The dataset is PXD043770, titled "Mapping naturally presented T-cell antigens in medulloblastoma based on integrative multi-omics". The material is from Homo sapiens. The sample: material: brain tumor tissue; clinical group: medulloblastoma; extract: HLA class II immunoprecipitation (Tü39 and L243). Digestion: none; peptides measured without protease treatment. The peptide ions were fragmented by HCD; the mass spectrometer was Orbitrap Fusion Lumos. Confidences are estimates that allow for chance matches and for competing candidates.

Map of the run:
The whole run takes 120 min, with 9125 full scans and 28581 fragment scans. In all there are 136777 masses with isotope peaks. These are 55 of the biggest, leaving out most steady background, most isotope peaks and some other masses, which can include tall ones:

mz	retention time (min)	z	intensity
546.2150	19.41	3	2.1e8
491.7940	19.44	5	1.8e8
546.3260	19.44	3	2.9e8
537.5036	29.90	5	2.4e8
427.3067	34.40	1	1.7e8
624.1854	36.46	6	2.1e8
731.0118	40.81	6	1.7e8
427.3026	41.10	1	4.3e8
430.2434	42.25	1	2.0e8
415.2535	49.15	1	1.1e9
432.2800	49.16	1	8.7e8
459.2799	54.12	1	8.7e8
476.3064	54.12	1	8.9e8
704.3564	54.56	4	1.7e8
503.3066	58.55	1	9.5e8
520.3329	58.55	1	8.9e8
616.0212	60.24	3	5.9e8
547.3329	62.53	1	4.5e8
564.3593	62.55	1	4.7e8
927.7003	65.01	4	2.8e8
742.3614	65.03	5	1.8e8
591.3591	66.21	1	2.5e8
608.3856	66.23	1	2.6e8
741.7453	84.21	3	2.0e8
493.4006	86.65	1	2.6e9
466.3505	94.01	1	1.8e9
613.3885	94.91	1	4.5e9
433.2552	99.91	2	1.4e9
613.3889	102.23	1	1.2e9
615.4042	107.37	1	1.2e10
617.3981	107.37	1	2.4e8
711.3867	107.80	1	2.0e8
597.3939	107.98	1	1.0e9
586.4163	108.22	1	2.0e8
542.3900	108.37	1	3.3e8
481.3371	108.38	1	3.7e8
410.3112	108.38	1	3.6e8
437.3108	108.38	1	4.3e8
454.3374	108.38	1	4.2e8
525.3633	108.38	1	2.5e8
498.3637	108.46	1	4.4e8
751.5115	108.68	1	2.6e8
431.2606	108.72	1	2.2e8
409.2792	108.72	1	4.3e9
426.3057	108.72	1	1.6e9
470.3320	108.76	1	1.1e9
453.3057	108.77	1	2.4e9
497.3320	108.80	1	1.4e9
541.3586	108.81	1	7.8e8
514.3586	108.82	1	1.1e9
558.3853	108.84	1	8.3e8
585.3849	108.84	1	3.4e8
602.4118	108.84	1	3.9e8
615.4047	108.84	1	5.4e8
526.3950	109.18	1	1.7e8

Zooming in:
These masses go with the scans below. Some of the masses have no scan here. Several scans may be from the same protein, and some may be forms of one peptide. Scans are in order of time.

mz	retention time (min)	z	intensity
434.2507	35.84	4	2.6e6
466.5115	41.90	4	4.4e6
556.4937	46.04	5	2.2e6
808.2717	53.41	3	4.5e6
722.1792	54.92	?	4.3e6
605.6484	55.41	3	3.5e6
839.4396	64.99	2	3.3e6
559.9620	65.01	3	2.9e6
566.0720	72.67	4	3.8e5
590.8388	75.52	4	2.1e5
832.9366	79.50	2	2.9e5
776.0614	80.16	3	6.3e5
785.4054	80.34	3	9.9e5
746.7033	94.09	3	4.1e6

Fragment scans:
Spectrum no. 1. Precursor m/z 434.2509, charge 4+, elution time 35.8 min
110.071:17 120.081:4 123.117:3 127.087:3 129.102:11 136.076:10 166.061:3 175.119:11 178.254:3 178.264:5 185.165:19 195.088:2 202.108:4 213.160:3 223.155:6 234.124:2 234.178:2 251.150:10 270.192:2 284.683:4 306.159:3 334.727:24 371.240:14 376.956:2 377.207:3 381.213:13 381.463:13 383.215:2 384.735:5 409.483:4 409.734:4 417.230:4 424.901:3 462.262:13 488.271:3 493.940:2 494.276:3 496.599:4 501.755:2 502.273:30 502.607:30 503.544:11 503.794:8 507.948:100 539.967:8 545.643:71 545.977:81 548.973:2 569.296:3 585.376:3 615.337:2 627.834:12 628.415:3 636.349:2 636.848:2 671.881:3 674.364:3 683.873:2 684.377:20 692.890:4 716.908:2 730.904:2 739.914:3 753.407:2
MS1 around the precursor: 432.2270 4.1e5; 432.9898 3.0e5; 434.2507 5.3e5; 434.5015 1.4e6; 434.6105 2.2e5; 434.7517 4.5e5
Peak assignments:
175.119: y1
383.215: y3
569.296: y4
501.755: y7²⁺
636.349: y9²⁺
692.890: y10²⁺
462.262: y10³⁺
507.948: y11³⁺
381.213: y11⁴⁺
545.643: y12³⁺
409.483: y12⁴⁺
213.160: b2
627.834: y9-NH3²⁺
684.377: y10-NH3²⁺
185.165: a2
223.155: internal-LH-CO
251.150: internal-LH
270.192: internal-LR
110.071: Imm-H
136.076: Imm-Y
381.463: y11⁴⁺ iso1
409.734: y12⁴⁺ iso1
545.977: y12³⁺ iso1
636.848: y9²⁺ iso1
Peptide: VLHLLRYRNWHAR (confidence 0.99)
Protein: Calsyntenin-1 (CLSTN1, O94985)

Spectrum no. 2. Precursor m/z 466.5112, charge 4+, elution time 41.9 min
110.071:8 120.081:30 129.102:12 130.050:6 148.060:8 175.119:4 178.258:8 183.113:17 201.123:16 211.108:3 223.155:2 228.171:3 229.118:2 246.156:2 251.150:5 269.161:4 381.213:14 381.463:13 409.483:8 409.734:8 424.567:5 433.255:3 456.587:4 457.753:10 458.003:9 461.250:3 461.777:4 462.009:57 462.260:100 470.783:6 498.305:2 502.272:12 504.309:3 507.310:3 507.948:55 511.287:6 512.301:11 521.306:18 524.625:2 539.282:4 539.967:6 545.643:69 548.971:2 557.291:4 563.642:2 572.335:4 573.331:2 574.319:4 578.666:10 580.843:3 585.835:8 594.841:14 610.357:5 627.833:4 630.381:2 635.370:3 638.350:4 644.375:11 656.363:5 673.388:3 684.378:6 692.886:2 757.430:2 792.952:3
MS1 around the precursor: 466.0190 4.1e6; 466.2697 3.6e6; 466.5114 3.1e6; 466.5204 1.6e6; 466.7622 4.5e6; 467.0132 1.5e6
Against scan 1, this peptide measures about 129.04 Da heavier. Shared peaks include scan 1's y1, y10²⁺, y10³⁺, y11³⁺, y11⁴⁺, y12³⁺ and y12⁴⁺.
Peak assignments:
175.119: y1
246.156: y2
424.567: y9³⁺
692.886: y10²⁺
462.260: y10³⁺
507.948: y11³⁺
381.213: y11⁴⁺
545.643: y12³⁺
409.483: y12⁴⁺
578.666: y13³⁺
229.118: b2
539.967: b12³⁺
563.642: b13³⁺
627.833: y9-NH3²⁺
684.378: y10-NH3²⁺
211.108: b2-H2O
461.250: b4-H2O
201.123: a2
462.009: p-H2O⁴⁺
223.155: internal-LH-CO
251.150: internal-LH
433.255: internal-LRY
110.071: Imm-H
381.463: y11⁴⁺ iso1
409.734: y12⁴⁺ iso1
Peptide: EVLHLLRYRNWHAR (confidence 0.98)
Protein: Calsyntenin-1 (CLSTN1, O94985)

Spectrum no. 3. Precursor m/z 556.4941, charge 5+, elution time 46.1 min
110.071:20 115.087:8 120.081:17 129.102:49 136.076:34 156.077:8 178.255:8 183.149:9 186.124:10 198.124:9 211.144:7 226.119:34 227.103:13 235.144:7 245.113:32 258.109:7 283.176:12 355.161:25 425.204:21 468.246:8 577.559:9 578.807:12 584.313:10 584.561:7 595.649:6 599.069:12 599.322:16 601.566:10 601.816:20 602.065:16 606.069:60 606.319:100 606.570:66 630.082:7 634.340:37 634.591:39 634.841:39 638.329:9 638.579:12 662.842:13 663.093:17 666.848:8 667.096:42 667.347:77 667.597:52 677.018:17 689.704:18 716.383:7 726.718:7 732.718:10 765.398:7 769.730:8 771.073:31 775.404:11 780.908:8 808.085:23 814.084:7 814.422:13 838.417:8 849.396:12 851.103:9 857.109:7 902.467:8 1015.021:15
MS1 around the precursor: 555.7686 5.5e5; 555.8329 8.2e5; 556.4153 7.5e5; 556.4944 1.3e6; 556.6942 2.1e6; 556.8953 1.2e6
Peak assignments:
245.113: y2
666.848: y11²⁺
716.383: y12²⁺
780.908: y13²⁺
838.417: y14²⁺
902.467: y15²⁺
1015.021: y17²⁺
677.018: y17³⁺
771.073: y20³⁺
814.084: y21³⁺
211.144: b2
468.246: b4
227.103: y2-H2O
183.149: a2
136.076: Imm-Y
814.422: y21³⁺ iso1
Peptide: LPQEPGKPQKDEVLRYPDRSLSPE (confidence 0.90)
Protein: Microtubule-associated protein 1A (MAP1A, P78559)

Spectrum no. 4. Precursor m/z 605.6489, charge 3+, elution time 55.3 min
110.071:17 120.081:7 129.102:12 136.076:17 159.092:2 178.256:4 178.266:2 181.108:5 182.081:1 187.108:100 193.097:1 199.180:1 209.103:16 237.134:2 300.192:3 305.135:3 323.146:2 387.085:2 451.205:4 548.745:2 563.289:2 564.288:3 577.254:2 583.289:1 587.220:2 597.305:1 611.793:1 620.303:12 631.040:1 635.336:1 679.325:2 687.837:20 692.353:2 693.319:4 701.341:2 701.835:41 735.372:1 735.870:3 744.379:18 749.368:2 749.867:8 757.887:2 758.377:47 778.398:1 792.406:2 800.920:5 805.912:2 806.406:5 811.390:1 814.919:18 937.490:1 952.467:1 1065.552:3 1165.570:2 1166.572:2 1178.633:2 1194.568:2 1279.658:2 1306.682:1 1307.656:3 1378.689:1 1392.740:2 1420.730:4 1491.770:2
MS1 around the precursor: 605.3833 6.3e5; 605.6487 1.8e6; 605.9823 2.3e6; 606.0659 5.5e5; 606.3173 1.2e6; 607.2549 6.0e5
Peak assignments:
187.108: y2
300.192: y3
209.103: b2
323.146: b3
451.205: b4
564.288: b5
692.353: b6
620.303: b10²⁺
701.835: b11²⁺
758.377: b12²⁺
814.919: b13²⁺
305.135: b3-H2O
611.793: b10-NH3²⁺
693.319: b11-NH3²⁺
749.368: b12-H2O²⁺
749.867: b12-NH3²⁺
805.912: b13-H2O²⁺
181.108: a2
110.071: Imm-H
136.076: Imm-Y
Peptide: HANQLQNYRNYLLPA (confidence 0.99)
Protein: TP53-binding protein 1 (TP53BP1, Q12888)

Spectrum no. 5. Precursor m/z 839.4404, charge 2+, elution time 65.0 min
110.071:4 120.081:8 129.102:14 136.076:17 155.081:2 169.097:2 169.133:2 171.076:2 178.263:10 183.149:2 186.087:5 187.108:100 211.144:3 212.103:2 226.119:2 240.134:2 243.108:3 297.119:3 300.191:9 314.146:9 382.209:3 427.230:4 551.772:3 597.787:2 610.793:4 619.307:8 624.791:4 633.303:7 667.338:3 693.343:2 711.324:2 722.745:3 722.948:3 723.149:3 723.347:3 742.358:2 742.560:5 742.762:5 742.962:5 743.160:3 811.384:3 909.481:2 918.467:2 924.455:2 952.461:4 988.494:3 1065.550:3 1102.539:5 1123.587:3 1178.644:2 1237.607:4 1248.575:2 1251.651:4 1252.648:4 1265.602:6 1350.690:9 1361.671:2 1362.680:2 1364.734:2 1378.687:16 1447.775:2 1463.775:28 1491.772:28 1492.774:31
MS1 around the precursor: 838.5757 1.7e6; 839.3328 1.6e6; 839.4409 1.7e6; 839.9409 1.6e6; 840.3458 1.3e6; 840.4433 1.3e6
Against scan 4, the neutral mass is about 137.06 Da lighter. The peaks in common include that scan's y2 and y3. Shifted by that mass, divided by the ion's charge: that scan's b3 to 186.087 (b2 here), b4 to 314.146 (b3 here), b5 to 427.230 (b4 here), b10²⁺ to 551.772 (b9²⁺ here), b11²⁺ to 633.303 (b10²⁺ here).
Peak assignments:
187.108: y2
300.191: y3
1123.587: y9
1251.651: y10
1364.734: y11
186.087: b2
314.146: b3
427.230: b4
988.494: b8
1102.539: b9
551.772: b9²⁺
1265.602: b10
633.303: b10²⁺
1378.687: b11
1491.772: b12
169.097: y2-H2O
297.119: b3-NH3
1248.575: b10-NH3
624.791: b10-NH3²⁺
1361.671: b11-NH3
1237.607: a10
1350.690: a11
1463.775: a12
183.149: internal-LP-CO
211.144: internal-LP
243.108: internal-NQ
136.076: Imm-Y
1252.648: y10 iso1
1362.680: b11-NH3 iso1
1492.774: b12 iso1
Peptide: ANQLQNYRNYLLPA (confidence 0.99)
Protein: TP53-binding protein 1 (TP53BP1, Q12888)

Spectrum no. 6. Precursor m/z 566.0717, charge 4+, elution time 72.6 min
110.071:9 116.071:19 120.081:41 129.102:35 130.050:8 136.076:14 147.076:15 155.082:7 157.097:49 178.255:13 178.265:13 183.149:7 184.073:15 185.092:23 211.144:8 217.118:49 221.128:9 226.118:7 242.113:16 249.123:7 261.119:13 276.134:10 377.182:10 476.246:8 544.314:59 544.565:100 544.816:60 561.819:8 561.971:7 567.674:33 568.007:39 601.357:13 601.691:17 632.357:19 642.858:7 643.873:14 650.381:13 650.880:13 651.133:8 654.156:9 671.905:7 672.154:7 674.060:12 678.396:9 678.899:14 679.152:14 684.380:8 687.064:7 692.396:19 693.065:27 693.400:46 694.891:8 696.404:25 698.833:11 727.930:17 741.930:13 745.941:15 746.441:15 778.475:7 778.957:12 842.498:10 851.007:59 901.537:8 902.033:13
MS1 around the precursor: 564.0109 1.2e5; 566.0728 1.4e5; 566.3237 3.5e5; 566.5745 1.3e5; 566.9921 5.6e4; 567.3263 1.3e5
Peak assignments:
147.076: y1
261.119: y2
476.246: y4
632.357: y10²⁺
696.404: y11²⁺
745.941: y12²⁺
851.007: y14²⁺
567.674: y14³⁺
901.537: y15²⁺
601.357: y15³⁺
650.381: y16³⁺
674.060: y17³⁺
693.065: y18³⁺
544.314: y19⁴⁺
185.092: b2
242.113: b3
130.050: y1-NH3
842.498: y14-NH3²⁺
746.441: b14-H2O²⁺
157.097: a2
561.819: p-NH3⁴⁺
226.118: internal-PGA
276.134: internal-GAF
377.182: internal-GAFT
120.081: Imm-F
136.076: Imm-Y
544.565: y19⁴⁺ iso1
544.816: y19⁴⁺ iso2
568.007: y14³⁺ iso1
601.691: y15³⁺ iso1
693.400: y18³⁺ iso1
902.033: y15²⁺ iso1
Peptide: SPGAFTPLVKLERLYLSKNQ (confidence 0.99)
Protein: Decorin (DCN, P07585)

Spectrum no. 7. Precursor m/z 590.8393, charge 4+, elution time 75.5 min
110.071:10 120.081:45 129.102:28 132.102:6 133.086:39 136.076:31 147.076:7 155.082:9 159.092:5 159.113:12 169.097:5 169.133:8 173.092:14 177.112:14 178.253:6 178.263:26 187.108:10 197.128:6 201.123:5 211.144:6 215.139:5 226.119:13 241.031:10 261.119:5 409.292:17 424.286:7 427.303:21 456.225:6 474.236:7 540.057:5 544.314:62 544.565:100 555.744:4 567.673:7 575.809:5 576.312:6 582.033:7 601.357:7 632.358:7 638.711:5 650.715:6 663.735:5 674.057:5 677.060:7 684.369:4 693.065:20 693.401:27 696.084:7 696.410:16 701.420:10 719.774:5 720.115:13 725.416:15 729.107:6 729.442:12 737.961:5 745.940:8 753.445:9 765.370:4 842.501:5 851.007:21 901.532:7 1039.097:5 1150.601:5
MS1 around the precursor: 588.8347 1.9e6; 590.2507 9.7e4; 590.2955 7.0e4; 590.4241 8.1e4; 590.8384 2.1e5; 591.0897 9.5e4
Against scan 6, this peptide measures about 99.07 Da heavier. The peaks in common include that scan's y12²⁺, y14²⁺, y14³⁺, y15²⁺, y15³⁺, y17³⁺, y18³⁺ and y19⁴⁺.
Peak assignments:
147.076: y1
261.119: y2
575.809: y9²⁺
632.358: y10²⁺
696.410: y11²⁺
745.940: y12²⁺
851.007: y14²⁺
567.673: y14³⁺
901.532: y15²⁺
601.357: y15³⁺
674.057: y17³⁺
1039.097: y18²⁺
693.065: y18³⁺
725.416: y19³⁺
544.314: y19⁴⁺
187.108: b2
842.501: y14-NH3²⁺
169.097: b2-H2O
159.113: a2
226.119: internal-PGA
474.236: internal-PGAFT
120.081: Imm-F
136.076: Imm-Y
544.565: y19⁴⁺ iso1
576.312: y9²⁺ iso1
693.401: y18³⁺ iso1
Peptide: VSPGAFTPLVKLERLYLSKNQ (confidence 0.99)
Protein: Decorin (DCN, P07585)

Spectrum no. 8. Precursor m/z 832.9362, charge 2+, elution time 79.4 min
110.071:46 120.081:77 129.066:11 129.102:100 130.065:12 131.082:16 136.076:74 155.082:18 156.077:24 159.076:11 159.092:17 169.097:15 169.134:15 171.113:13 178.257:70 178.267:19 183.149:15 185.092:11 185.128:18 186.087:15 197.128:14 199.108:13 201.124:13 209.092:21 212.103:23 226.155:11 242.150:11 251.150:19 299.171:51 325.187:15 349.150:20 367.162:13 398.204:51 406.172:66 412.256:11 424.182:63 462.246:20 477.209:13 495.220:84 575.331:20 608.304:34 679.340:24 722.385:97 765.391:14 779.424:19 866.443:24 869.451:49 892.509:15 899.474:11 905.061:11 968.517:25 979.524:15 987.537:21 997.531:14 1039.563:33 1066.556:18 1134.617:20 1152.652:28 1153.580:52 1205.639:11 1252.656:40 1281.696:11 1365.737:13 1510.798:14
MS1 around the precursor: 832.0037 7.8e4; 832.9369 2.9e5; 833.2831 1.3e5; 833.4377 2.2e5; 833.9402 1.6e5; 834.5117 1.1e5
Peak assignments:
398.204: y3
722.385: y6
869.451: y7
968.517: y8
1039.563: y9
1152.652: y10
1134.617: y10-H2O
209.092: b2-H2O
367.162: b4-H2O
424.182: b5-H2O
495.220: b6-H2O
608.304: b7-H2O
679.340: b8-H2O
199.108: a2
242.150: internal-GAL
325.187: internal-PNI
462.246: internal-PNIH
575.331: internal-PNIHL
110.071: Imm-H
120.081: Imm-F
Peptide: EPGTGALAVFPNIHLE (confidence 0.90)
Protein: Calsyntenin-1 (CLSTN1, O94985)

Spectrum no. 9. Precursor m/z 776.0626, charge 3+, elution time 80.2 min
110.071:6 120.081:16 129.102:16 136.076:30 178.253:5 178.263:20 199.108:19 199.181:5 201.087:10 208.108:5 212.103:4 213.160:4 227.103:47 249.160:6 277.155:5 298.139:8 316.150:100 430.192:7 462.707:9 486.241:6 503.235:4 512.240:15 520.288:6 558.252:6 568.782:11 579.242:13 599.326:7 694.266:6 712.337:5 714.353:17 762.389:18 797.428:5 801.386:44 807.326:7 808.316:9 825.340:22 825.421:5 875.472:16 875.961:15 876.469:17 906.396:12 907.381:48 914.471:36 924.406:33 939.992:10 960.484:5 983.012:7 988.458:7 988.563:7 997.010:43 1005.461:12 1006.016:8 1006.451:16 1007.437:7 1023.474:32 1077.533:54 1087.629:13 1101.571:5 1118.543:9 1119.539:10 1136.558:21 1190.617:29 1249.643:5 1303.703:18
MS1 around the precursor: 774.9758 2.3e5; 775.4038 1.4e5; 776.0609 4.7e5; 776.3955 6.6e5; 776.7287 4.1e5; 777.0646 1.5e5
Peak assignments:
316.150: y3
430.192: y4
558.252: y6
714.353: y7
801.386: y8
914.471: y9
1077.533: y10
1190.617: y11
1303.703: y12
825.340: b8
924.406: b9
1023.474: b10
1136.558: b11
1249.643: b12
1006.016: b19²⁺
201.087: y2-H2O
298.139: y3-H2O
208.108: b2-H2O
579.242: b6-NH3
694.266: b7-NH3
807.326: b8-H2O
808.316: b8-NH3
906.396: b9-H2O
907.381: b9-NH3
1005.461: b10-H2O
1006.451: b10-NH3
1118.543: b11-H2O
1119.539: b11-NH3
875.961: b16-H2O²⁺
939.992: b18-H2O²⁺
997.010: b19-H2O²⁺
199.108: internal-PE-CO
212.103: internal-NP
213.160: internal-VI
227.103: internal-PE
249.160: internal-IY-CO
277.155: internal-IY
520.288: internal-YLSR
136.076: Imm-Y
876.469: b16-H2O²⁺ iso1
Peptide: QPSGPEDNVVIIYLSRAGNPEA (confidence 0.99)
Protein: Immunoglobulin superfamily containing leucine-rich repeat protein (ISLR, O14498)

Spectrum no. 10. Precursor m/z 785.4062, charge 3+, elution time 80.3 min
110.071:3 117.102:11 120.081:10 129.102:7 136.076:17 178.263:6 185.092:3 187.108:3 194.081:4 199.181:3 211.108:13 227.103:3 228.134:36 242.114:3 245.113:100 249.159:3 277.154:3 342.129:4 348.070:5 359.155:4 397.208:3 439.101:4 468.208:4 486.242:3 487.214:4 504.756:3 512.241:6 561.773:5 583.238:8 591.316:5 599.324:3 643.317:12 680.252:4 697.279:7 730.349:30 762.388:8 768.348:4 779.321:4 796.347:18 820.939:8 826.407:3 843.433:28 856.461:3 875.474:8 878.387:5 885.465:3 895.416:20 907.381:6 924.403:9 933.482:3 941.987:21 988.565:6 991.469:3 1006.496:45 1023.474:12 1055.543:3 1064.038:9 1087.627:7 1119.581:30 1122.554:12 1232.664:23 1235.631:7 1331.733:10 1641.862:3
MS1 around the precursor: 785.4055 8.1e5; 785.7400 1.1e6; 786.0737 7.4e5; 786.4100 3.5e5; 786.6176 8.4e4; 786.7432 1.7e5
Peak assignments:
245.113: y2
359.155: y3
487.214: y5
643.317: y6
730.349: y7
843.433: y8
1006.496: y9
1119.581: y10
1232.664: y11
1331.733: y12
1064.038: y20²⁺
228.134: b2
924.403: b9
1023.474: b10
1122.554: b11
1235.631: b12
1055.543: b20²⁺
227.103: y2-H2O
342.129: y3-NH3
826.407: y8-NH3
1641.862: y15-H2O
211.108: b2-NH3
907.381: b9-NH3
185.092: internal-PS
242.114: internal-PSG
249.159: internal-IY-CO
277.154: internal-IY
468.208: internal-PSGPE
583.238: internal-PSGPED
136.076: Imm-Y
Peptide: VQPSGPEDNVVIIYLSRAGNPE (confidence 0.99)
Protein: Immunoglobulin superfamily containing leucine-rich repeat protein (ISLR, O14498)

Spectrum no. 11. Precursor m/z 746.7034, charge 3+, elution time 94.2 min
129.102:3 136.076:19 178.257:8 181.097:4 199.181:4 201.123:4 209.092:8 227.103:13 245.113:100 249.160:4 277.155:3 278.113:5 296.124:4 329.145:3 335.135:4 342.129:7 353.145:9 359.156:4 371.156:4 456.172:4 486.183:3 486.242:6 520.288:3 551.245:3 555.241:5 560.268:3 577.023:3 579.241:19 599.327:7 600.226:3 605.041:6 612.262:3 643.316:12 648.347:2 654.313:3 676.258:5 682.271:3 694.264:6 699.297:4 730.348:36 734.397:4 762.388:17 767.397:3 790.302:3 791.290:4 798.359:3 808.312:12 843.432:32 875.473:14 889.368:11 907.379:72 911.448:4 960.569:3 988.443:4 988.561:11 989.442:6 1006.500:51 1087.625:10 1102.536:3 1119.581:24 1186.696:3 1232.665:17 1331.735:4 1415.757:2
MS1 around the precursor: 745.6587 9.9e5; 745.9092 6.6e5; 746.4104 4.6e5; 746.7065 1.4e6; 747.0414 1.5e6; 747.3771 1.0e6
Relative to scan 10, the neutral mass is about 116.11 Da lighter. The peaks in common include scan 10's y3, y6, y7, y8, y9, y10, y11 and y12. Shifted by that mass: that scan's b9 to 808.312 (b8 here), b10 to 907.379 (b9 here).
Peak assignments:
245.113: y2
359.156: y3
643.316: y6
730.348: y7
843.432: y8
1006.500: y9
1119.581: y10
1232.665: y11
1331.735: y12
209.092: b2
296.124: b3
353.145: b4
579.241: b6
694.264: b7
808.312: b8
907.379: b9
227.103: y2-H2O
342.129: y3-NH3
278.113: b3-H2O
335.135: b4-H2O
676.258: b7-H2O
790.302: b8-H2O
791.290: b8-NH3
889.368: b9-H2O
988.443: b10-H2O
181.097: a2
551.245: a6
201.123: internal-LS
249.160: internal-IY-CO
277.155: internal-IY
329.145: internal-DNV
371.156: internal-SGPE
456.172: internal-PEDN
520.288: internal-YLSR
555.241: internal-PEDNV
654.313: internal-PEDNVV
136.076: Imm-Y
Peptide: [Gln->pyro-Glu]-QPSGPEDNVVIIYLSRAGNPE (confidence 0.99)
Protein: Immunoglobulin superfamily containing leucine-rich repeat protein (ISLR, O14498)

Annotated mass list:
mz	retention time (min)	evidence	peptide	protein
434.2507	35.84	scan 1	VLHLLRYRNWHAR	CLSTN1
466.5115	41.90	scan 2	EVLHLLRYRNWHAR	CLSTN1
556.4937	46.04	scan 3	LPQEPGKPQKDEVLRYPDRSLSPE	MAP1A
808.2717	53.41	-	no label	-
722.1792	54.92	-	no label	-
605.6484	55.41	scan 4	HANQLQNYRNYLLPA	TP53BP1
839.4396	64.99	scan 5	ANQLQNYRNYLLPA	TP53BP1
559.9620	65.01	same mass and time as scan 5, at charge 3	ANQLQNYRNYLLPA	TP53BP1
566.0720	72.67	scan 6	SPGAFTPLVKLERLYLSKNQ	DCN
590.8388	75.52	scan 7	VSPGAFTPLVKLERLYLSKNQ	DCN
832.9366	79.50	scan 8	EPGTGALAVFPNIHLE	CLSTN1
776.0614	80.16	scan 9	QPSGPEDNVVIIYLSRAGNPEA	ISLR
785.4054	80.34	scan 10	VQPSGPEDNVVIIYLSRAGNPE	ISLR
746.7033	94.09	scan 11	[Gln->pyro-Glu]-QPSGPEDNVVIIYLSRAGNPE	ISLR

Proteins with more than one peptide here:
- Scans 1, 2 and 8: 3 peptides of Calsyntenin-1 (CLSTN1, O94985). These scans cover residues 275-290 and 770-783 of its 981 residues.
- Scans 4 and 5: 2 peptides of TP53-binding protein 1 (TP53BP1, Q12888). These scans cover residues 1836-1850 of its 1972 residues.
- Scans 6 and 7: 2 peptides of Decorin (DCN, P07585). These scans cover residues 120-140 of its 359 residues.
- Scans 9, 10 and 11: 3 peptides of Immunoglobulin superfamily containing leucine-rich repeat protein (ISLR, O14498). These scans cover residues 376-398 of its 428 residues.